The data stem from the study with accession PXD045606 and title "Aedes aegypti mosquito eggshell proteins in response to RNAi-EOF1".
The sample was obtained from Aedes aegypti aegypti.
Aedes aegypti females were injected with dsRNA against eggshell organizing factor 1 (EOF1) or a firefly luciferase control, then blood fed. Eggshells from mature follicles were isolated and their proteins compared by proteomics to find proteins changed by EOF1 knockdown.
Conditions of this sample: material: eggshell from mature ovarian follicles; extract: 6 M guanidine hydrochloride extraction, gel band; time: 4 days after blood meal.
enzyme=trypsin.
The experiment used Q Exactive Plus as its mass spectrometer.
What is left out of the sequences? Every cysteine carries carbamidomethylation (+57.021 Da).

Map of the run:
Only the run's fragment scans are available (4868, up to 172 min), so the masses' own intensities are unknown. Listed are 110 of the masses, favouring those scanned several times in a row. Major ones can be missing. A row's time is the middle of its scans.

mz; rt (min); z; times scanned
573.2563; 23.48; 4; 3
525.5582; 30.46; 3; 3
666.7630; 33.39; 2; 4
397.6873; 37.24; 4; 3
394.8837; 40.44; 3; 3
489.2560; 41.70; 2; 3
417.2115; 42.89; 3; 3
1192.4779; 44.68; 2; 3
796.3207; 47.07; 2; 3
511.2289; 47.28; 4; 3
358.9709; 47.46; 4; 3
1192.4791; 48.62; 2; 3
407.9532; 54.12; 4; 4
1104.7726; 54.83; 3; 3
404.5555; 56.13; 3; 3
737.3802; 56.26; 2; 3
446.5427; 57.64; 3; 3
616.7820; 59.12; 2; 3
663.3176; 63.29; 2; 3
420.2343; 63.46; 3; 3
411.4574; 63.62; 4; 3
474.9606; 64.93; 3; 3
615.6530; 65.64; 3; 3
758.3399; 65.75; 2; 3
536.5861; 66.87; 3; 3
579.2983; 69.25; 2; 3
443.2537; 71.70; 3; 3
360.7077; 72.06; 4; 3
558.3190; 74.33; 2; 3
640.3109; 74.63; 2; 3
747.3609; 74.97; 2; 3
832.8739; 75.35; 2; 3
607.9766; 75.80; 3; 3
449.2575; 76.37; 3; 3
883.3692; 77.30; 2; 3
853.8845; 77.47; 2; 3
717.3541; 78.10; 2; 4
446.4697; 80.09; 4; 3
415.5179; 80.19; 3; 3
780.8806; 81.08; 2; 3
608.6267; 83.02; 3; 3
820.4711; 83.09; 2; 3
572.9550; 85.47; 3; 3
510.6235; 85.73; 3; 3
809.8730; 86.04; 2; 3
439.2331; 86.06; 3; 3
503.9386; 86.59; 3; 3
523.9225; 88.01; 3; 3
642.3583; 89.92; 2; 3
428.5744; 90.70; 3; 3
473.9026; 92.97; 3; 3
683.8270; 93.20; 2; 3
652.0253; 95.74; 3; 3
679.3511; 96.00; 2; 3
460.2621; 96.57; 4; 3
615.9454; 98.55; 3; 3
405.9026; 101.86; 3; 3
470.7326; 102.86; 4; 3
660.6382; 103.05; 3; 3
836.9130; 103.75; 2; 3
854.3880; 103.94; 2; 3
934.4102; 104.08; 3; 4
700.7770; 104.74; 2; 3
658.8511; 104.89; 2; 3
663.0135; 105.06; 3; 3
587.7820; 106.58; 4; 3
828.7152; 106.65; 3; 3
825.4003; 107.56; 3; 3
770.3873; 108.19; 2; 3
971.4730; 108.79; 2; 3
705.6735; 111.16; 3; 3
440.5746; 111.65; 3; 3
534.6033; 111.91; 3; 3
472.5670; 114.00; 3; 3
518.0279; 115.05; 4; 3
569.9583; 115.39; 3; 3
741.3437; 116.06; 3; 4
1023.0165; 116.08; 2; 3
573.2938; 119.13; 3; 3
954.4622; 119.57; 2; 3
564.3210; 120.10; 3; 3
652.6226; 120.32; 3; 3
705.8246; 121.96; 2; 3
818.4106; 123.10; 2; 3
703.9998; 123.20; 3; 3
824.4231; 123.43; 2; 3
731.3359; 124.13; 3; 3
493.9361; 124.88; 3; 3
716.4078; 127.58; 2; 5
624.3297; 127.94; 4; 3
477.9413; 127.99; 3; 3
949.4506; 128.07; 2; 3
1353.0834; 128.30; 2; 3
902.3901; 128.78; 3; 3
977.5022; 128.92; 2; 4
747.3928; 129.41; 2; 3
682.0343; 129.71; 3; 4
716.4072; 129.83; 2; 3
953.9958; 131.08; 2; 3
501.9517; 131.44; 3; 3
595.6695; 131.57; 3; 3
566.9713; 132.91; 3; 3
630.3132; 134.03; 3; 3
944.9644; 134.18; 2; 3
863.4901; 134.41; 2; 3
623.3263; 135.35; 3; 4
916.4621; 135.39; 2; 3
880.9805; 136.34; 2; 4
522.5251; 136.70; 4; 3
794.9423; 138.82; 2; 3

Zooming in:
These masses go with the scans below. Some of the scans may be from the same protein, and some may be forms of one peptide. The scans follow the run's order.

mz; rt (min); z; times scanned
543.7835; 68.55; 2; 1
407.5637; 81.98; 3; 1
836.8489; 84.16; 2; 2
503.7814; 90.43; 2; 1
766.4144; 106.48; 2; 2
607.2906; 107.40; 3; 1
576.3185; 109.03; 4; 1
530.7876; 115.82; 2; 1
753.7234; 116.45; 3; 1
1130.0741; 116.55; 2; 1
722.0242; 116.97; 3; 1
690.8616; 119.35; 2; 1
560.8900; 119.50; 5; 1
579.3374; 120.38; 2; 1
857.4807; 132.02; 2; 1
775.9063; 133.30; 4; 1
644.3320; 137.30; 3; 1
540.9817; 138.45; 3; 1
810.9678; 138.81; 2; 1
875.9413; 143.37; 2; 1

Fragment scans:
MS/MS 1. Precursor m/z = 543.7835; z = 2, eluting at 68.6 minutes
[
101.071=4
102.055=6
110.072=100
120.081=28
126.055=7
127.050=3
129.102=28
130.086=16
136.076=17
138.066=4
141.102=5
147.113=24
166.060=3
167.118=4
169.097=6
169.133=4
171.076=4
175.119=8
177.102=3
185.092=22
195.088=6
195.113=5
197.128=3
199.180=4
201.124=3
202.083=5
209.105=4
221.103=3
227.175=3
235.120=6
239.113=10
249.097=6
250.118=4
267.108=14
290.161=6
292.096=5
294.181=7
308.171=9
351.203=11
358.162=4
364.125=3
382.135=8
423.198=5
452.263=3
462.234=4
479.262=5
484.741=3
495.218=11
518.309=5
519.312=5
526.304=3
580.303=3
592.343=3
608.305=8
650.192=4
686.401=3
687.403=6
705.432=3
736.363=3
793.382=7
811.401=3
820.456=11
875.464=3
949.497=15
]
Putative IDs:
1. HEDLLQGFK: 99%
Protein: Venom dipeptidyl peptidase 4 (5574074, A0A903VHN6)
Peak annotations: 147.11 [y1+], 294.18 [y2+], 351.20 [y3+], 479.26 [y4+], 592.34 [y5+], 705.43 [y6+], 820.46 [y7+], 949.50 [y8+], 267.11 [b2+], 382.14 [b3+], 495.22 [b4+], 608.31 [b5+], 736.36 [b6+], 793.38 [b7+], 129.10 [y1-H2O+], 130.09 [y1-NH3+], 462.23 [y4-NH3+], 249.10 [b2-H2O+], 364.13 [b3-H2O+], 239.11 [a2+], 199.18 [int(LL-CO)], 227.18 [int(LL)], 358.16 [int(EDL)], 101.07 [Q immonium], 102.06 [E immonium], 110.07 [H immonium], 120.08 [F immonium]

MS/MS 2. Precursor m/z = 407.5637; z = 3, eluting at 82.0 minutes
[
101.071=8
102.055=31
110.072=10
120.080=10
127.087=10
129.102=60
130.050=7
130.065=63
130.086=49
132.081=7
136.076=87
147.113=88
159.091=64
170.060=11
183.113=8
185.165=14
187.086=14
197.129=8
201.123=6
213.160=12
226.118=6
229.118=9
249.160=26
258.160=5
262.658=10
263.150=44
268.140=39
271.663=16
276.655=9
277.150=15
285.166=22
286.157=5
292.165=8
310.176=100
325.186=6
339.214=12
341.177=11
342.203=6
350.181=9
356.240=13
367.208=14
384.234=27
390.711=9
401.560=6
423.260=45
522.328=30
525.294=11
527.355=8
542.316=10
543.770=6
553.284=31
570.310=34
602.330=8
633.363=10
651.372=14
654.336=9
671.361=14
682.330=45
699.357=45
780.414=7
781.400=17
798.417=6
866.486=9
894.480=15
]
Putative IDs:
1. QRVWEVLYK: 99%
Protein: AAEL000827-PA (AaeL_AAEL000827, Q17N06)
Peak annotations: 147.11 [y1+], 310.18 [y2+], 423.26 [y3+], 522.33 [y4+], 651.37 [y5+], 285.17 [b2+], 384.23 [b3+], 570.31 [b4+], 699.36 [b5+], 350.18 [b5++], 798.42 [b6+], 129.10 [y1-H2O+], 130.09 [y1-NH3+], 292.17 [y2-H2O+], 633.36 [y5-H2O+], 268.14 [b2-NH3+], 367.21 [b3-NH3+], 553.28 [b4-NH3+], 276.66 [b4-H2O++], 277.15 [b4-NH3++], 682.33 [b5-NH3+], 341.18 [b5-H2O++], 780.41 [b6-H2O+], 781.40 [b6-NH3+], 390.71 [b6-H2O++], 894.48 [b7-NH3+], 101.07 [a1+], 356.24 [a3+], 542.32 [a4+], 671.36 [a5+], 401.56 [precursor-H2O+++], 185.17 [int(VL-CO)], 201.12 [int(EV-CO)], 213.16 [int(VL)], 229.12 [int(EV)], 258.16 [int(VW-CO)], 286.16 [int(VW)], 342.20 [int(EVL)], 102.06 [E immonium], 136.08 [Y immonium], 159.09 [W immonium]

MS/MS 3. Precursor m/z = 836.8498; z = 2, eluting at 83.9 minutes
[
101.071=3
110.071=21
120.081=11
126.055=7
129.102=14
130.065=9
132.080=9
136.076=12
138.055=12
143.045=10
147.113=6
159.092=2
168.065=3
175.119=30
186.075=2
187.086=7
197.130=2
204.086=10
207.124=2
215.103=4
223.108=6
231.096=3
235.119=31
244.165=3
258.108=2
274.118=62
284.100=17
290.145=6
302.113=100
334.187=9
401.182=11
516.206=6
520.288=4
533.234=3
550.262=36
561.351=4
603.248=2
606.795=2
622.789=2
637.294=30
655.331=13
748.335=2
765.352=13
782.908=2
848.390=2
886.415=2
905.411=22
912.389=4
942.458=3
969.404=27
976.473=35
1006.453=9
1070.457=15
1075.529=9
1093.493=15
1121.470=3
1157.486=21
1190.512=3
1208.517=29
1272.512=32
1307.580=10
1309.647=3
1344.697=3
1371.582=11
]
Putative IDs:
1. DWVDSTGM[+15.9949]QSPYDR: 99%
Protein: AAEL000827-PA (AaeL_AAEL000827, Q17N06)
Peak annotations: 175.12 [y1+], 290.15 [y2+], 550.26 [y4+], 637.29 [y5+], 765.35 [y6+], 912.39 [y7+], 969.40 [y8+], 1070.46 [y9+], 1157.49 [y10+], 1272.51 [y11+], 1371.58 [y12+], 302.11 [b2+], 401.18 [b3+], 516.21 [b4+], 533.23 [y4-NH3+], 848.39 [y7-CH4SO+], 905.41 [y8-CH4SO+], 1006.45 [y9-CH4SO+], 1093.49 [y10-CH4SO+], 1208.52 [y11-CH4SO+], 1307.58 [y12-CH4SO+], 284.10 [b2-H2O+], 274.12 [a2+], 215.10 [int(VD)], 101.07 [Q immonium], 136.08 [Y immonium], 159.09 [W immonium]

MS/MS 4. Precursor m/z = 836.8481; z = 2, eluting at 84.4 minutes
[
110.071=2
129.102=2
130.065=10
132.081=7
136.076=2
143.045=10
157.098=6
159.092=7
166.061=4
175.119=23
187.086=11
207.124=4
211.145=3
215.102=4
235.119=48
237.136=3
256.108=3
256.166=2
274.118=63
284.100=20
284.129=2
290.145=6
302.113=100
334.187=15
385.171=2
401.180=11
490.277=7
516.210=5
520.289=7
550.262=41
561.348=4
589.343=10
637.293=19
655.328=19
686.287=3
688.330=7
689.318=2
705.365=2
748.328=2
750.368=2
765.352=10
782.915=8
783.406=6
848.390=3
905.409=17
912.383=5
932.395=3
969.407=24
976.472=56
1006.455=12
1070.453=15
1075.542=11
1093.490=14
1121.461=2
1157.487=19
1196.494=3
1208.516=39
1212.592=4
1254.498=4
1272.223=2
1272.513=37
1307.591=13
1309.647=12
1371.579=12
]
The same precursor as scan 3. Recurring here: scan 3's y5+, y6+, y7+, y8+, y9+, y10+, y11+ and y12+.
Putative IDs:
1. DWVDSTGM[+15.9949]QSPYDR: 99%
Protein: AAEL000827-PA (AaeL_AAEL000827, Q17N06)
Peak annotations: 175.12 [y1+], 290.15 [y2+], 550.26 [y4+], 637.29 [y5+], 765.35 [y6+], 912.38 [y7+], 969.41 [y8+], 1070.45 [y9+], 1157.49 [y10+], 1272.51 [y11+], 1371.58 [y12+], 686.29 [y12++], 302.11 [b2+], 401.18 [b3+], 516.21 [b4+], 748.33 [y6-NH3+], 848.39 [y7-CH4SO+], 905.41 [y8-CH4SO+], 1006.46 [y9-CH4SO+], 1093.49 [y10-CH4SO+], 1208.52 [y11-CH4SO+], 1254.50 [y11-H2O+], 1307.59 [y12-CH4SO+], 284.10 [b2-H2O+], 274.12 [a2+], 215.10 [int(VD)], 136.08 [Y immonium], 159.09 [W immonium]

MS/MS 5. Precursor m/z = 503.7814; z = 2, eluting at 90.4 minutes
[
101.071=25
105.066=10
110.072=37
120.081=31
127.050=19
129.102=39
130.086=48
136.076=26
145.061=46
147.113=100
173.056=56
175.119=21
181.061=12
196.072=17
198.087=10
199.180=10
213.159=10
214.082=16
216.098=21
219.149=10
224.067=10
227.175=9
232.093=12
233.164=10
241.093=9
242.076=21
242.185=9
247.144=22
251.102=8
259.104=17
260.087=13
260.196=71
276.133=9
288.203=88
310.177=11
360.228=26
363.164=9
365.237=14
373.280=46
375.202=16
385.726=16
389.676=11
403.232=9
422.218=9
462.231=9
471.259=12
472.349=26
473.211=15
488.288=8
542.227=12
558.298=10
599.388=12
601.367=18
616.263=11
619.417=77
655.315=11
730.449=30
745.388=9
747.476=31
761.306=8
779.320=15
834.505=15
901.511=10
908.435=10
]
Putative IDs:
1. DGSQFVIIK: 99%
Protein: Venom dipeptidyl peptidase 4 (5574074, A0A903VHN6)
Peak annotations: 147.11 [y1+], 260.20 [y2+], 373.28 [y3+], 472.35 [y4+], 619.42 [y5+], 747.48 [y6+], 834.51 [y7+], 173.06 [b2+], 260.09 [b3+], 129.10 [y1-H2O+], 130.09 [y1-NH3+], 242.19 [y2-H2O+], 730.45 [y6-NH3+], 242.08 [b3-H2O+], 145.06 [a2+], 232.09 [a3+], 198.09 [int(SQ-H2O)], 199.18 [int(II-CO)], 213.16 [int(VI)], 216.10 [int(SQ)], 219.15 [int(FV-CO)], 227.18 [int(II)], 247.14 [int(FV)], 276.13 [int(QF)], 360.23 [int(FVI)], 363.16 [int(SQF)], 375.20 [int(QFV)], 462.23 [int(SQFV)], 488.29 [int(QFVI)], 101.07 [Q immonium], 120.08 [F immonium]

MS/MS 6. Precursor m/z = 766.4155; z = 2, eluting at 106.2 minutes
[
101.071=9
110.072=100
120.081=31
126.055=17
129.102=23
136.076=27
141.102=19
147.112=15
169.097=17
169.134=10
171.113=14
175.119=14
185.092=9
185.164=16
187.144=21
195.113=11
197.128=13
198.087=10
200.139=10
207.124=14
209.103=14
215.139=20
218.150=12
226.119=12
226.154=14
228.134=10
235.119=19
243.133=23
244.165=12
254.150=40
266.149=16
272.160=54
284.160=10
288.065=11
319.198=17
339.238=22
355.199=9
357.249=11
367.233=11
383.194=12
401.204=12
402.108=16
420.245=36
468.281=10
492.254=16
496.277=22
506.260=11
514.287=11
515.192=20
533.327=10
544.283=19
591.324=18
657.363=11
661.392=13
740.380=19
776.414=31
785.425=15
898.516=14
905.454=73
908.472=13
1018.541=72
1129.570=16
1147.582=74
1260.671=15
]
Putative IDs:
1. LGTLEIEDQITTAK: 99%
Protein: Venom dipeptidyl peptidase 4 (5574074, A0A903VHN6)
Peak annotations: 147.11 [y1+], 218.15 [y2+], 319.20 [y3+], 420.25 [y4+], 533.33 [y5+], 661.39 [y6+], 776.41 [y7+], 905.45 [y8+], 1018.54 [y9+], 1147.58 [y10+], 1260.67 [y11+], 171.11 [b2+], 272.16 [b3+], 514.29 [b5+], 129.10 [y1-H2O+], 200.14 [y2-H2O+], 1129.57 [y10-H2O+], 254.15 [b3-H2O+], 367.23 [b4-H2O+], 496.28 [b5-H2O+], 244.17 [a3+], 187.14 [int(TL-CO)], 197.13 [int(TL-H2O)], 215.14 [int(TL)], 243.13 [int(LE)], 401.20 [int(GTLE)], 101.07 [Q immonium]

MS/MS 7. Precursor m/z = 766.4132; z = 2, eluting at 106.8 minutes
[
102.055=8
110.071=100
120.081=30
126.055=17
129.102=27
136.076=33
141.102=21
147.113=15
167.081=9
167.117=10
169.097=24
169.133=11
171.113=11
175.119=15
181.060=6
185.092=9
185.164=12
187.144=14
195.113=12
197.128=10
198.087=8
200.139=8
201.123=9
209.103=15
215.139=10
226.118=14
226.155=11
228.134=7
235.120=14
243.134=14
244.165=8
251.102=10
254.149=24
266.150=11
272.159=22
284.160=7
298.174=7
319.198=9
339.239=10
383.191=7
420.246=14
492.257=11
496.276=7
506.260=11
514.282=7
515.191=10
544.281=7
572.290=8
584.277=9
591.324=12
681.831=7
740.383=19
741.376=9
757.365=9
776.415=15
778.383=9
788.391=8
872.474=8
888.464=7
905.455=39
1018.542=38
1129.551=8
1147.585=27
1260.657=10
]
The same precursor as scan 6. Recurring here: that scan's y1+, y3+, y4+, y7+, y8+, y9+, y10+ and y11+.
Putative IDs:
1. LGTLEIEDQITTAK: 99%
Protein: Venom dipeptidyl peptidase 4 (5574074, A0A903VHN6)
Peak annotations: 147.11 [y1+], 319.20 [y3+], 420.25 [y4+], 776.42 [y7+], 905.46 [y8+], 1018.54 [y9+], 1147.59 [y10+], 1260.66 [y11+], 171.11 [b2+], 272.16 [b3+], 514.28 [b5+], 129.10 [y1-H2O+], 200.14 [y2-H2O+], 201.12 [y2-NH3+], 254.15 [b3-H2O+], 496.28 [b5-H2O+], 244.17 [a3+], 102.06 [E immonium]

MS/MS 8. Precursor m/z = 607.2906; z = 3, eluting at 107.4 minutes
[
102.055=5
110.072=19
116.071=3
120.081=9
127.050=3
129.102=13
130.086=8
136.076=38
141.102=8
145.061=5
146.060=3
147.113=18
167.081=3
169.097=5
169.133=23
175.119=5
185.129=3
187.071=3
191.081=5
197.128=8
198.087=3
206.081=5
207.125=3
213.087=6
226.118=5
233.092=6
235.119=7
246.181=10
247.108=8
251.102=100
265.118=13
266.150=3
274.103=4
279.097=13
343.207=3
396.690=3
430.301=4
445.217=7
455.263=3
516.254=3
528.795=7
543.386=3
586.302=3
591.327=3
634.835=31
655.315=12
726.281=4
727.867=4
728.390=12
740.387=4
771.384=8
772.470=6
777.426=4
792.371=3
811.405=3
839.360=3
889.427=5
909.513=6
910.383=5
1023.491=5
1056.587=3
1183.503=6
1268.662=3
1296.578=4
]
Putative IDs:
1. DYSGEPDFHNDIALVK: 99%
Protein: limulus clotting factor C (AaeL_AAEL006576, Q175S4)
Peak annotations: 147.11 [y1+], 246.18 [y2+], 430.30 [y4+], 543.39 [y5+], 909.51 [y8+], 455.26 [y8++], 1056.59 [y9+], 528.80 [y9++], 586.30 [y10++], 1268.66 [y11+], 634.84 [y11++], 727.87 [y13++], 771.38 [y14++], 279.10 [b2+], 129.10 [y1-H2O+], 130.09 [y1-NH3+], 251.10 [a2+], 127.05 [int(SG-H2O)], 145.06 [int(SG)], 185.13 [int(IA)], 187.07 [int(GE)], 213.09 [int(PD)], 274.10 [int(SGE)], 726.28 [int(PDFHND)], 102.06 [E immonium], 110.07 [H immonium], 120.08 [F immonium], 136.08 [Y immonium]

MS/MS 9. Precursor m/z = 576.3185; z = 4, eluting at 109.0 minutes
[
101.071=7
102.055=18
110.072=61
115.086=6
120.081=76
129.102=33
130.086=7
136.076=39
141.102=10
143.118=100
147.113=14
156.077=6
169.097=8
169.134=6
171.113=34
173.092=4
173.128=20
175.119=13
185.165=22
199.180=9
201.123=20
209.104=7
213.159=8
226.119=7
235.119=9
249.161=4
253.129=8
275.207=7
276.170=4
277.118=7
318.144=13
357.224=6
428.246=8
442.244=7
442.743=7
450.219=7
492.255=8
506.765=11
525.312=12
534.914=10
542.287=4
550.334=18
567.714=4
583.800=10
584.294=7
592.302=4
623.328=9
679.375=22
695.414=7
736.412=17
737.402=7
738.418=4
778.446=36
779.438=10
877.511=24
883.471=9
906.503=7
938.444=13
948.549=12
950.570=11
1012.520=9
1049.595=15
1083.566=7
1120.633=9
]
Putative IDs:
1. AVISRPAPNFEATAVVEGAFKK: 99%
Protein: thioredoxin-dependent peroxiredoxin (5564627, A0A6I8U8I6)
Peak annotations: 147.11 [y1+], 275.21 [y2+], 550.33 [y5+], 679.38 [y6+], 778.45 [y7+], 877.51 [y8+], 948.55 [y9+], 1049.60 [y10+], 1120.63 [y11+], 171.11 [b2+], 695.41 [b7+], 129.10 [y1-H2O+], 130.09 [y1-NH3+], 143.12 [a2+], 141.10 [int(PA-CO)], 169.10 [int(PA)], 173.09 [int(AT)], 173.13 [int(IS-CO)], 185.17 [int(VI-CO)], 201.12 [int(IS)], 213.16 [int(VI)], 276.17 [int(FK)], 277.12 [int(FE)], 357.22 [int(ISR)], 102.06 [E immonium], 120.08 [F immonium]

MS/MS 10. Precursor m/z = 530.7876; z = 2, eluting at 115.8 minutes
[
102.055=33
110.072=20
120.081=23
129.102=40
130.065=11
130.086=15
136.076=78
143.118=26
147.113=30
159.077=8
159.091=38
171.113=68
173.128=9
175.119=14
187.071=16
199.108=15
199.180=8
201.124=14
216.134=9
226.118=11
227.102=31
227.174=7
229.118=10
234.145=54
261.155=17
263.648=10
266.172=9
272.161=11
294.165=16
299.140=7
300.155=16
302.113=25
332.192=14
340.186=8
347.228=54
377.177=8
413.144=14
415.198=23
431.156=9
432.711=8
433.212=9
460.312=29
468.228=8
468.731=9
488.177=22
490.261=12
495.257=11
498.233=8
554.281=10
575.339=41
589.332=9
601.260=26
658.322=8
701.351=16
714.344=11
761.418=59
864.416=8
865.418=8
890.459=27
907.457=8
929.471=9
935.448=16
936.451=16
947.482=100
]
Putative IDs:
1. LGEWDILSK: 99%
Protein: limulus clotting factor C (AaeL_AAEL006576, Q175S4)
Peak annotations: 147.11 [y1+], 234.15 [y2+], 347.23 [y3+], 460.31 [y4+], 575.34 [y5+], 761.42 [y6+], 890.46 [y7+], 947.48 [y8+], 171.11 [b2+], 300.16 [b3+], 601.26 [b5+], 714.34 [b6+], 129.10 [y1-H2O+], 130.09 [y1-NH3+], 216.13 [y2-H2O+], 929.47 [y8-H2O+], 468.23 [b4-H2O+], 143.12 [a2+], 272.16 [a3+], 159.08 [int(GE-CO)], 173.13 [int(LS-CO)], 187.07 [int(GE)], 199.18 [int(IL-CO)], 201.12 [int(LS)], 227.17 [int(IL)], 229.12 [int(DI)], 302.11 [int(WD)], 413.14 [int(EWD-H2O)], 415.20 [int(WDI)], 431.16 [int(EWD)], 488.18 [int(GEWD)], 102.06 [E immonium], 159.09 [W immonium]

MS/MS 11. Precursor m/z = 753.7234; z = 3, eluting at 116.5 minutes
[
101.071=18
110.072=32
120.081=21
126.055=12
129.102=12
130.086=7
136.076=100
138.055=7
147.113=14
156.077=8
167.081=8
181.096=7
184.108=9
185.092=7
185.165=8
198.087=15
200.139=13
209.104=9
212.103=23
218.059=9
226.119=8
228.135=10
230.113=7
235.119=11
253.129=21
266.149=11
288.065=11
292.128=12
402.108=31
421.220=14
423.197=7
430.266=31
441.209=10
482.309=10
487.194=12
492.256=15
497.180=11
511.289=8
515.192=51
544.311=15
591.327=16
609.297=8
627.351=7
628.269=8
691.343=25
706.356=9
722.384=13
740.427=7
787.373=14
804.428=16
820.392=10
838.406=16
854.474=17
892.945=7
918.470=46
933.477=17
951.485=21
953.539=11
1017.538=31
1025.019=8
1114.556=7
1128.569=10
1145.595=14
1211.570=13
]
Putative IDs:
1. AGTPNPSVNLYQVNLM[+15.9949]NPSVK: 90%
Protein: Venom dipeptidyl peptidase 4 (5574074, A0A903VHN6)
Peak annotations: 147.11 [y1+], 430.27 [y4+], 544.31 [y5+], 691.34 [y6+], 804.43 [y7+], 918.47 [y8+], 1017.54 [y9+], 1145.60 [y10+], 230.11 [b3+], 441.21 [b5+], 838.41 [b9+], 951.49 [b10+], 1114.56 [b11+], 129.10 [y1-H2O+], 130.09 [y1-NH3+], 740.43 [y7-CH4SO+], 854.47 [y8-CH4SO+], 953.54 [y9-CH4SO+], 1128.57 [y10-NH3+], 212.10 [b3-H2O+], 423.20 [b5-H2O+], 706.36 [b8-H2O+], 820.39 [b9-H2O+], 933.48 [b10-H2O+], 101.07 [a2+], 167.08 [int(PS-H2O)], 185.09 [int(PS)], 200.14 [int(NL-CO)], 228.14 [int(NL)], 292.13 [int(YQ)], 511.29 [int(PSVNL)], 609.30 [int(PNPSVN)], 136.08 [Y immonium]

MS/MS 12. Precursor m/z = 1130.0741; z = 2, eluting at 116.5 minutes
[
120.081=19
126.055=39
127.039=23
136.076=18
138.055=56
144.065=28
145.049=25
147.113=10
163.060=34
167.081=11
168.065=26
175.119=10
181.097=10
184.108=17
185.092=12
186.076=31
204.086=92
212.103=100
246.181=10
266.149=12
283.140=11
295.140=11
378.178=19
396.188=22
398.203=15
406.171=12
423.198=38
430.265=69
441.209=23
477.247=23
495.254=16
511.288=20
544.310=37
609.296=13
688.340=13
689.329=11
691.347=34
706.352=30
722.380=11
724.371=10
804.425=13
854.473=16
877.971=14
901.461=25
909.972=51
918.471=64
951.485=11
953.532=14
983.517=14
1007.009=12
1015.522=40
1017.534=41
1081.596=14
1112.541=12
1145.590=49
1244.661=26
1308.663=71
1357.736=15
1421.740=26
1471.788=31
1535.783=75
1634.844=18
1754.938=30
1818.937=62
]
Same neutral mass as scan 11, in a different charge state and at about the same time. Shared peaks include that scan's y1+, y4+, y5+, y6+, y7+, y8+, y9+ and y10+.
Putative IDs:
1. AGTPNPSVNLYQVNLM[+15.9949]NPSVK: 99%
Protein: Venom dipeptidyl peptidase 4 (5574074, A0A903VHN6)
Peak annotations: 147.11 [y1+], 246.18 [y2+], 430.27 [y4+], 544.31 [y5+], 691.35 [y6+], 804.43 [y7+], 918.47 [y8+], 1017.53 [y9+], 1145.59 [y10+], 1308.66 [y11+], 1421.74 [y12+], 1535.78 [y13+], 1634.84 [y14+], 1818.94 [y16+], 909.97 [y16++], 1015.52 [y18++], 441.21 [b5+], 724.37 [b8+], 951.49 [b10+], 854.47 [y8-CH4SO+], 1081.60 [y10-CH4SO+], 1244.66 [y11-CH4SO+], 1357.74 [y12-CH4SO+], 1471.79 [y13-CH4SO+], 1754.94 [y16-CH4SO+], 877.97 [y16-CH4SO++], 983.52 [y18-CH4SO++], 1007.01 [y18-NH3++], 212.10 [b3-H2O+], 423.20 [b5-H2O+], 706.35 [b8-H2O+], 167.08 [int(PS-H2O)], 185.09 [int(PS)], 396.19 [int(PNPS)], 398.20 [int(NPSV)], 495.25 [int(PNPSV)], 511.29 [int(PSVNL)], 609.30 [int(PNPSVN)], 136.08 [Y immonium]

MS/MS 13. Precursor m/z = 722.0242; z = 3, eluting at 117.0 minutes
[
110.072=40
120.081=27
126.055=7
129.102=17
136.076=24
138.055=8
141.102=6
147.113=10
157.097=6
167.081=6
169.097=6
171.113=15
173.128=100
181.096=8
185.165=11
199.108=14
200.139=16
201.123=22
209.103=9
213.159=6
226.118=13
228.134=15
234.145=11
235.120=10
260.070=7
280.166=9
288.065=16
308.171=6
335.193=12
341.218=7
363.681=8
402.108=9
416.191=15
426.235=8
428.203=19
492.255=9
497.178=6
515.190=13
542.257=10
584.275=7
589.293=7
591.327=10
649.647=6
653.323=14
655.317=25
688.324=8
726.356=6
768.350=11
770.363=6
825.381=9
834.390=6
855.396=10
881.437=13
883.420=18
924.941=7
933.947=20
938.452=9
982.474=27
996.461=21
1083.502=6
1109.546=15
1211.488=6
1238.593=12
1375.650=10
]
Putative IDs:
1. SLPTVQYHEIDLDNGFTSK: 99%
Protein: Venom dipeptidyl peptidase 4 (5574074, A0A903VHN6)
Peak annotations: 147.11 [y1+], 234.15 [y2+], 335.19 [y3+], 653.32 [y6+], 768.35 [y7+], 881.44 [y8+], 996.46 [y9+], 1109.55 [y10+], 1238.59 [y11+], 1375.65 [y12+], 688.32 [y12++], 883.42 [y15++], 933.95 [y16++], 982.47 [y17++], 655.32 [y17+++], 201.12 [b2+], 129.10 [y1-H2O+], 825.38 [y14-NH3++], 924.94 [y16-H2O++], 280.17 [b3-H2O+], 173.13 [a2+], 171.11 [int(PT-CO)], 181.10 [int(PT-H2O)], 199.11 [int(PT)], 200.14 [int(VQ-CO)], 228.13 [int(VQ)], 426.24 [int(PTVQ)], 726.36 [int(PTVQYH)], 110.07 [H immonium], 120.08 [F immonium], 136.08 [Y immonium]

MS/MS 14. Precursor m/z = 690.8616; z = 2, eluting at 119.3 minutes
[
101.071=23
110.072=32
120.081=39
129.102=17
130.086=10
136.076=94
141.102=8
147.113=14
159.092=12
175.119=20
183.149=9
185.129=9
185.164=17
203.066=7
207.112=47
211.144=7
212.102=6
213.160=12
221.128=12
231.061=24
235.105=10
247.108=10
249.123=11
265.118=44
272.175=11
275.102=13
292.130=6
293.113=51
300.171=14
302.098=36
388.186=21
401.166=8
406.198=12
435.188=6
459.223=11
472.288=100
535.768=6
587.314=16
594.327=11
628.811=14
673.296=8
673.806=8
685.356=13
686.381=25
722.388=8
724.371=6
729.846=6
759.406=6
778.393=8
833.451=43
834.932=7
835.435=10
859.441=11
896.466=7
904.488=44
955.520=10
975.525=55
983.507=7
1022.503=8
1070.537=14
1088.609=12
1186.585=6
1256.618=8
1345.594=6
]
Putative IDs:
1. EYIAAFVDPVTR: 99%
Protein: Very long-chain specific acyl-CoA dehydrogenase, mitochondrial (AaeL_AAEL004739, A0A1S4F8H2)
Peak annotations: 175.12 [y1+], 472.29 [y4+], 587.31 [y5+], 686.38 [y6+], 833.45 [y7+], 904.49 [y8+], 975.53 [y9+], 1088.61 [y10+], 293.11 [b2+], 406.20 [b3+], 275.10 [b2-H2O+], 388.19 [b3-H2O+], 459.22 [b4-H2O+], 265.12 [a2+], 185.13 [int(IA)], 120.08 [F immonium], 136.08 [Y immonium]
Likely interfering peptide: AYQTFLCYYHQYGNLK, 3+, precursor 690.32. Ions: 147.11 [y1+], 594.33 [y5+], 722.39 [y6+], 724.37 [b6+], 859.44 [y7+], 1022.50 [y8+], 1345.59 [y10+]

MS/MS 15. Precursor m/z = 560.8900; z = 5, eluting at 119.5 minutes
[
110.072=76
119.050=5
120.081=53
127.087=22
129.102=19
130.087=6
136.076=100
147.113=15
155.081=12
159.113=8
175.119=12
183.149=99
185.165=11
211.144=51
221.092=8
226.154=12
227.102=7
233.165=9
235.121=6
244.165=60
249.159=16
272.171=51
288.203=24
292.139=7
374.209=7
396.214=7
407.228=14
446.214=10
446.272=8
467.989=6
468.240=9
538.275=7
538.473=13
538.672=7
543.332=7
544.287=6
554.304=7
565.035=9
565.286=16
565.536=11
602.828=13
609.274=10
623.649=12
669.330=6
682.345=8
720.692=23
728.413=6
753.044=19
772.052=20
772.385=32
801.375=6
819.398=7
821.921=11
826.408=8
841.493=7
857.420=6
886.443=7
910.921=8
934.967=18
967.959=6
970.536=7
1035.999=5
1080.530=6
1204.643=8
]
Putative IDs:
1. IPIYGPPGHPEFQYPHELALHYPK: 99%
Protein: Venom dipeptidyl peptidase 4 (5574074, A0A903VHN6)
Peak annotations: 147.11 [y1+], 244.17 [y2+], 407.23 [y3+], 544.29 [y4+], 728.41 [y6+], 841.49 [y7+], 970.54 [y8+], 554.30 [y9++], 1204.64 [y10+], 602.83 [y10++], 821.92 [y13++], 886.44 [y14++], 934.97 [y15++], 623.65 [y15+++], 669.33 [y16+++], 1080.53 [y18++], 720.69 [y18+++], 772.05 [y20+++], 826.41 [y21+++], 538.28 [y23^5], 211.14 [b2+], 129.10 [y1-H2O+], 130.09 [y1-NH3+], 226.15 [y2-H2O+], 183.15 [a2+], 127.09 [int(GP-CO)], 155.08 [int(GP)], 221.09 [int(YG)], 227.10 [int(PE)], 235.12 [int(HP)], 292.14 [int(PGH)], 374.21 [int(PIY)], 110.07 [H immonium], 120.08 [F immonium], 136.08 [Y immonium], 538.47 [y23^5 isotope], 538.67 [y23^5 2nd isotope], 772.39 [y20+++ isotope]

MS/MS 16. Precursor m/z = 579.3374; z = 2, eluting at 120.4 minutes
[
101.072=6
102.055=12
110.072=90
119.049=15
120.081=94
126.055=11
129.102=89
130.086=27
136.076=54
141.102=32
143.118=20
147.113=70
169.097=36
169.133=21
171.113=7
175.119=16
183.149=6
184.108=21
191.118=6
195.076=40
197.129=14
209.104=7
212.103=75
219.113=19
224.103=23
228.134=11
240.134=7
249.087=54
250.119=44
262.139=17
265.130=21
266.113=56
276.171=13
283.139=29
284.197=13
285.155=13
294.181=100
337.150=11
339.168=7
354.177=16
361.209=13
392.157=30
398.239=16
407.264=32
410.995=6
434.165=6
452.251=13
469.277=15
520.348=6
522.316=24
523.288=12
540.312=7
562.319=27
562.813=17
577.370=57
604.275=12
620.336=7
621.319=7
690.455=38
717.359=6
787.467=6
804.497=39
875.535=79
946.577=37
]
Putative IDs:
1. NPAANLGLIFK: 99%
Protein: Very long-chain specific acyl-CoA dehydrogenase, mitochondrial (AaeL_AAEL004739, A0A1S4F8H2)
Peak annotations: 147.11 [y1+], 294.18 [y2+], 407.26 [y3+], 520.35 [y4+], 577.37 [y5+], 690.46 [y6+], 804.50 [y7+], 875.54 [y8+], 946.58 [y9+], 522.32 [y10++], 212.10 [b2+], 283.14 [b3+], 354.18 [b4+], 129.10 [y1-H2O+], 130.09 [y1-NH3+], 276.17 [y2-H2O+], 787.47 [y7-NH3+], 195.08 [b2-NH3+], 265.13 [b3-H2O+], 266.11 [b3-NH3+], 337.15 [b4-NH3+], 184.11 [a2+], 141.10 [int(PA-CO)], 143.12 [int(LG-CO)], 169.10 [int(PA)], 171.11 [int(LG)], 228.13 [int(NL)], 240.13 [int(PAA)], 284.20 [int(LGL)], 285.16 [int(NLG)], 398.24 [int(NLGL)], 120.08 [F immonium]

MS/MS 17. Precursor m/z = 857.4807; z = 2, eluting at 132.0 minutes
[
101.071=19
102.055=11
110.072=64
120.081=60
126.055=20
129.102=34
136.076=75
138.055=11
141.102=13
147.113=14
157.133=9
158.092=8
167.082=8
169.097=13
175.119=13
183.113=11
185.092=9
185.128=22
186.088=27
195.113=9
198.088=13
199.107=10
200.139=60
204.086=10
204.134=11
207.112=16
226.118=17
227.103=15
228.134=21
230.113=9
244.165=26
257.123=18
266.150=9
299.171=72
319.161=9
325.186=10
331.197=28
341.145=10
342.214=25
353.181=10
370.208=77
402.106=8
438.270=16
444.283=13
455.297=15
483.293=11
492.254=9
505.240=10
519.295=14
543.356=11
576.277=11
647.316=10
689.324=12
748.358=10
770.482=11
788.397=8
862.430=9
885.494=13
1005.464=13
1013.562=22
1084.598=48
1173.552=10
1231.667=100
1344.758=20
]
Putative IDs:
1. LANAIFAQDNLVLSPK: 99%
Protein: Serpin domain-containing protein (5573853, A0A6I8TLL3)
Peak annotations: 147.11 [y1+], 244.17 [y2+], 331.20 [y3+], 444.28 [y4+], 543.36 [y5+], 770.48 [y7+], 1013.56 [y9+], 1084.60 [y10+], 1231.67 [y11+], 1344.76 [y12+], 185.13 [b2+], 299.17 [b3+], 370.21 [b4+], 483.29 [b5+], 129.10 [y1-H2O+], 353.18 [b4-NH3+], 157.13 [a2+], 342.21 [a4+], 455.30 [a5+], 158.09 [int(AN-CO)], 167.08 [int(SP-H2O)], 185.09 [int(SP)], 186.09 [int(AN)], 200.14 [int(NL-CO)], 228.13 [int(NL)], 257.12 [int(ANA)], 101.07 [Q immonium], 120.08 [F immonium]

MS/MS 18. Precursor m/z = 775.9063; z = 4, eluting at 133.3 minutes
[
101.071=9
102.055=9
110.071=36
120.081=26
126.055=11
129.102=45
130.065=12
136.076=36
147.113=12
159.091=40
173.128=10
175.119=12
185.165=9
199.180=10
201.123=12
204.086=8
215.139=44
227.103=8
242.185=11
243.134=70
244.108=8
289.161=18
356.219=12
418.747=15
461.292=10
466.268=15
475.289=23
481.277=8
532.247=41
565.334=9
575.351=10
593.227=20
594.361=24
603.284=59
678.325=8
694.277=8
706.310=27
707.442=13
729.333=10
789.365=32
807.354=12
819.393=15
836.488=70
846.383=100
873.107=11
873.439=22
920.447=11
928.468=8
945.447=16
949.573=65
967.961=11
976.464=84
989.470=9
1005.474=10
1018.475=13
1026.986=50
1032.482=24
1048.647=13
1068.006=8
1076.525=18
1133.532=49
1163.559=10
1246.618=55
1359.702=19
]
Putative IDs:
1. IEIKPPSALVTPENDHIITSVGWANENR: 99%
Protein: Venom dipeptidyl peptidase 4 (5574074, A0A903VHN6)
Peak annotations: 175.12 [y1+], 289.16 [y2+], 532.25 [y4+], 603.28 [y5+], 789.37 [y6+], 846.38 [y7+], 945.45 [y8+], 1032.48 [y9+], 1133.53 [y10+], 1246.62 [y11+], 1359.70 [y12+], 976.46 [y17++], 1026.99 [y18++], 1076.53 [y19++], 873.11 [y24+++], 243.13 [b2+], 356.22 [b3+], 836.49 [b8+], 418.75 [b8++], 949.57 [b9+], 475.29 [b9++], 1048.65 [b10+], 575.35 [b11++], 967.96 [y17-NH3++], 1018.48 [y18-NH3++], 1068.01 [y19-NH3++], 215.14 [a2+], 173.13 [int(VT-CO)], 201.12 [int(VT)], 227.10 [int(PE)], 242.19 [int(IK)], 244.11 [int(GW)], 466.27 [int(PPSAL)], 565.33 [int(PPSALV)], 593.23 [int(PENDH)], 706.31 [int(PENDHI)], 102.06 [E immonium], 110.07 [H immonium], 159.09 [W immonium], 873.44 [y24+++ isotope]

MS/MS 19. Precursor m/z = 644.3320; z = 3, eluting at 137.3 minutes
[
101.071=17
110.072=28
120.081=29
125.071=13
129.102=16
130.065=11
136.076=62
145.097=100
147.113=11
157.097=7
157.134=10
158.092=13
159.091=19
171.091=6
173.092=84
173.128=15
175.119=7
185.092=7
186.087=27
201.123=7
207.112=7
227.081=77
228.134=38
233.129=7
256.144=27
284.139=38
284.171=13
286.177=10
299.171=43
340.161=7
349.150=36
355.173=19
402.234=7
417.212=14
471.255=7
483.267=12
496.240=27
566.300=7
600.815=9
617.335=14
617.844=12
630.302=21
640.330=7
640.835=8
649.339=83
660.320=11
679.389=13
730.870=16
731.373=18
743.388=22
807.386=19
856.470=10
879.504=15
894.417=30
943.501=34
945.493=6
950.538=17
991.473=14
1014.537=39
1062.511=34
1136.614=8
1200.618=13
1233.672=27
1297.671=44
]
Putative IDs:
1. TAINAYPWASLLM[+15.9949]AQHK: 99%
Protein: limulus clotting factor C (AaeL_AAEL006576, Q175S4)
Peak annotations: 147.11 [y1+], 284.17 [y2+], 483.27 [y4+], 630.30 [y5+], 743.39 [y6+], 856.47 [y7+], 943.50 [y8+], 1014.54 [y9+], 1200.62 [y10+], 600.82 [y10++], 1297.67 [y11+], 649.34 [y11++], 730.87 [y12++], 173.09 [b2+], 286.18 [b3+], 471.26 [b5+], 731.37 [b7+], 129.10 [y1-H2O+], 566.30 [y5-CH4SO+], 679.39 [y6-CH4SO+], 879.50 [y8-CH4SO+], 950.54 [y9-CH4SO+], 1136.61 [y10-CH4SO+], 1233.67 [y11-CH4SO+], 640.33 [y11-H2O++], 145.10 [a2+], 158.09 [int(NA-CO)], 173.13 [int(SL-CO)], 186.09 [int(NA)], 201.12 [int(SL)], 228.13 [int(IN)], 256.14 [int(PW-CO)], 284.14 [int(PW)], 299.17 [int(AIN)], 349.15 [int(NAY)], 355.17 [int(PWA)], 101.07 [Q immonium], 110.07 [H immonium], 136.08 [Y immonium], 159.09 [W immonium], 640.84 [y11-H2O++ isotope]

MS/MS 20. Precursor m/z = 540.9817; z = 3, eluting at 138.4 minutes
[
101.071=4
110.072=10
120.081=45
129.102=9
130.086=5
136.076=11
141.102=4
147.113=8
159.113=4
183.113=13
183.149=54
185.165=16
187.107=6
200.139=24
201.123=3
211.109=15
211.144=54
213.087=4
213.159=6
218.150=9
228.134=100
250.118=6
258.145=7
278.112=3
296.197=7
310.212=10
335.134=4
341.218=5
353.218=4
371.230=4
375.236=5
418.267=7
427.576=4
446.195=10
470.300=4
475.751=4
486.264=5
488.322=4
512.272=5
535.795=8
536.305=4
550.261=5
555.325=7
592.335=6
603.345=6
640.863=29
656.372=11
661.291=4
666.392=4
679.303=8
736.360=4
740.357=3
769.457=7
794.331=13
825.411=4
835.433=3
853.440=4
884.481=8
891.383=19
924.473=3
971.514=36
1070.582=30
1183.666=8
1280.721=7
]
Putative IDs:
1. INIPLVSDITHSIAK: 99%
Protein: thioredoxin-dependent peroxiredoxin (5564627, A0A6I8U8I6)
Peak annotations: 147.11 [y1+], 218.15 [y2+], 418.27 [y4+], 555.33 [y5+], 656.37 [y6+], 769.46 [y7+], 884.48 [y8+], 971.51 [y9+], 486.26 [y9++], 1070.58 [y10+], 535.80 [y10++], 1183.67 [y11+], 592.34 [y11++], 1280.72 [y12+], 640.86 [y12++], 427.58 [y12+++], 228.13 [b2+], 341.22 [b3+], 129.10 [y1-H2O+], 130.09 [y1-NH3+], 201.12 [y2-NH3+], 211.11 [b2-NH3+], 200.14 [a2+], 159.11 [int(VS-CO)], 183.15 [int(IP-CO)], 185.17 [int(LV-CO)], 187.11 [int(VS)], 211.14 [int(IP)], 213.16 [int(LV)], 310.21 [int(PLV)], 512.27 [int(PLVSD)], 110.07 [H immonium]

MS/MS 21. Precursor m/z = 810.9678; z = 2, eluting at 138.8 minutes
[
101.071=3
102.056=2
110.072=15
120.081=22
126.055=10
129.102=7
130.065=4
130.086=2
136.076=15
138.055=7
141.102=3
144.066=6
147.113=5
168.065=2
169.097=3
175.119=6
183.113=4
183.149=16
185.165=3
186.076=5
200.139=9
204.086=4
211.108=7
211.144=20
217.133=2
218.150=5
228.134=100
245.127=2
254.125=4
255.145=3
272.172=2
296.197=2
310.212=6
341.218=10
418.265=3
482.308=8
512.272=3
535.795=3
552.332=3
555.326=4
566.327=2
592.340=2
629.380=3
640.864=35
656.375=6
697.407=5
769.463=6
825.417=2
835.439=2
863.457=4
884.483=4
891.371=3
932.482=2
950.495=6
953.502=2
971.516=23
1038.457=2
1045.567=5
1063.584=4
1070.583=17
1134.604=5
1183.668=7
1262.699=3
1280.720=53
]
Same neutral mass as scan 20, in a different charge state and at about the same time. The peaks in common include scan 20's y8+, y9+, y10+, y10++, y11+, y11++, y12+ and y12++.
Putative IDs:
1. INIPLVSDITHSIAK: 99%
Protein: thioredoxin-dependent peroxiredoxin (5564627, A0A6I8U8I6)
Peak annotations: 147.11 [y1+], 218.15 [y2+], 418.27 [y4+], 555.33 [y5+], 656.38 [y6+], 769.46 [y7+], 884.48 [y8+], 971.52 [y9+], 1070.58 [y10+], 535.80 [y10++], 1183.67 [y11+], 592.34 [y11++], 1280.72 [y12+], 640.86 [y12++], 697.41 [y13++], 228.13 [b2+], 341.22 [b3+], 129.10 [y1-H2O+], 130.09 [y1-NH3+], 953.50 [y9-H2O+], 1262.70 [y12-H2O+], 211.11 [b2-NH3+], 200.14 [a2+], 183.15 [int(IP-CO)], 211.14 [int(IP)], 310.21 [int(PLV)], 512.27 [int(PLVSD)], 110.07 [H immonium]

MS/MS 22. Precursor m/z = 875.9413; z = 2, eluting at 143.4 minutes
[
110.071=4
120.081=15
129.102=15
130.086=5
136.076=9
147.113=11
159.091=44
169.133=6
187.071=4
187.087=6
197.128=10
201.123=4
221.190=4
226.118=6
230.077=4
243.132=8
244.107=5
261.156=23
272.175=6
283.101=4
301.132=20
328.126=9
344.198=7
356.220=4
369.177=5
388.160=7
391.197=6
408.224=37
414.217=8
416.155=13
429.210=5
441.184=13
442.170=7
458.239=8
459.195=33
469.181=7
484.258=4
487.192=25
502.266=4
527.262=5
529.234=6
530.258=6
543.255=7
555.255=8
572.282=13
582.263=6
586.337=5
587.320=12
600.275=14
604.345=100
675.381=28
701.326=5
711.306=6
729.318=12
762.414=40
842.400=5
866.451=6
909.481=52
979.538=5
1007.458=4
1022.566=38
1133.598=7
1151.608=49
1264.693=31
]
Putative IDs:
1. ADGGWLELFSAPVFNK: 99%
Protein: Venom dipeptidyl peptidase 4 (5574074, A0A903VHN6)
Peak annotations: 147.11 [y1+], 261.16 [y2+], 408.22 [y3+], 604.35 [y5+], 675.38 [y6+], 762.41 [y7+], 909.48 [y8+], 1022.57 [y9+], 1151.61 [y10+], 1264.69 [y11+], 187.07 [b2+], 487.19 [b5+], 600.28 [b6+], 729.32 [b7+], 842.40 [b8+], 129.10 [y1-H2O+], 130.09 [y1-NH3+], 391.20 [y3-NH3+], 587.32 [y5-NH3+], 1133.60 [y10-H2O+], 283.10 [b4-H2O+], 469.18 [b5-H2O+], 582.26 [b6-H2O+], 711.31 [b7-H2O+], 459.20 [a5+], 572.28 [a6+], 701.33 [a7+], 169.13 [int(PV-CO)], 197.13 [int(PV)], 230.08 [int(DGG)], 243.13 [int(LE)], 244.11 [int(GW)], 344.20 [int(PVF)], 356.22 [int(LEL)], 416.16 [int(DGGW)], 429.21 [int(WLE)], 458.24 [int(PVFN)], 120.08 [F immonium], 159.09 [W immonium]

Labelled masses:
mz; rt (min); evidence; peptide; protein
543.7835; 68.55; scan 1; HEDLLQGFK; Venom dipeptidyl peptidase 4 (A0A903VHN6)
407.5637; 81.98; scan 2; QRVWEVLYK; AAEL000827-PA (Q17N06)
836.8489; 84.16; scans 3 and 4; DWVDSTGM[+15.9949]QSPYDR; AAEL000827-PA (Q17N06)
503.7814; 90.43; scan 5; DGSQFVIIK; Venom dipeptidyl peptidase 4 (A0A903VHN6)
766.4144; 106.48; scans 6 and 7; LGTLEIEDQITTAK; Venom dipeptidyl peptidase 4 (A0A903VHN6)
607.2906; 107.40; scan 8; DYSGEPDFHNDIALVK; limulus clotting factor C (Q175S4)
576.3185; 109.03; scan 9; AVISRPAPNFEATAVVEGAFKK; thioredoxin-dependent peroxiredoxin (A0A6I8U8I6)
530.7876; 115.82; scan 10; LGEWDILSK; limulus clotting factor C (Q175S4)
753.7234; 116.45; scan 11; AGTPNPSVNLYQVNLM[+15.9949]NPSVK; Venom dipeptidyl peptidase 4 (A0A903VHN6)
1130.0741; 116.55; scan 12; AGTPNPSVNLYQVNLM[+15.9949]NPSVK; Venom dipeptidyl peptidase 4 (A0A903VHN6)
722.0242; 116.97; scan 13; SLPTVQYHEIDLDNGFTSK; Venom dipeptidyl peptidase 4 (A0A903VHN6)
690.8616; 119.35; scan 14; EYIAAFVDPVTR; Very long-chain specific acyl-CoA dehydrogenase, mitochondrial (A0A1S4F8H2)
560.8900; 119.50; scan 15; IPIYGPPGHPEFQYPHELALHYPK; Venom dipeptidyl peptidase 4 (A0A903VHN6)
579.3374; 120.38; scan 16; NPAANLGLIFK; Very long-chain specific acyl-CoA dehydrogenase, mitochondrial (A0A1S4F8H2)
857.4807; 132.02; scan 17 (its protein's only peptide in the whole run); LANAIFAQDNLVLSPK; Serpin domain-containing protein (A0A6I8TLL3) (rests on one peptide)
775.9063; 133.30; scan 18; IEIKPPSALVTPENDHIITSVGWANENR; Venom dipeptidyl peptidase 4 (A0A903VHN6)
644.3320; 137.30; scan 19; TAINAYPWASLLM[+15.9949]AQHK; limulus clotting factor C (Q175S4)
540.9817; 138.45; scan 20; INIPLVSDITHSIAK; thioredoxin-dependent peroxiredoxin (A0A6I8U8I6)
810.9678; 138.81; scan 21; INIPLVSDITHSIAK; thioredoxin-dependent peroxiredoxin (A0A6I8U8I6)
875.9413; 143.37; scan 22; ADGGWLELFSAPVFNK; Venom dipeptidyl peptidase 4 (A0A903VHN6)

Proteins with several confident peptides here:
- Scans 1, 5, 6, 7, 11, 12, 13, 15, 18 and 22: 8 peptides of Venom dipeptidyl peptidase 4 (5574074, A0A903VHN6). These scans cover residues 187-195, 330-402, 434-458, 603-621 and 696-709 of its 865 residues.
- Scans 2, 3 and 4: 2 peptides of AAEL000827-PA (AaeL_AAEL000827, Q17N06). These scans cover residues 57-70 and 150-158 of its 287 residues.
- Scans 8, 10 and 19: 3 peptides of limulus clotting factor C (AaeL_AAEL006576, Q175S4). These scans cover residues 54-70, 110-118 and 143-158 of its 336 residues.
- Scans 9, 20 and 21: 2 peptides of thioredoxin-dependent peroxiredoxin (5564627, A0A6I8U8I6). These scans cover residues 63-84 and 156-170 of its 257 residues.
- Scans 14 and 16: 2 peptides of Very long-chain specific acyl-CoA dehydrogenase, mitochondrial (AaeL_AAEL004739, A0A1S4F8H2). These scans cover residues 76-87 and 469-479 of its 630 residues.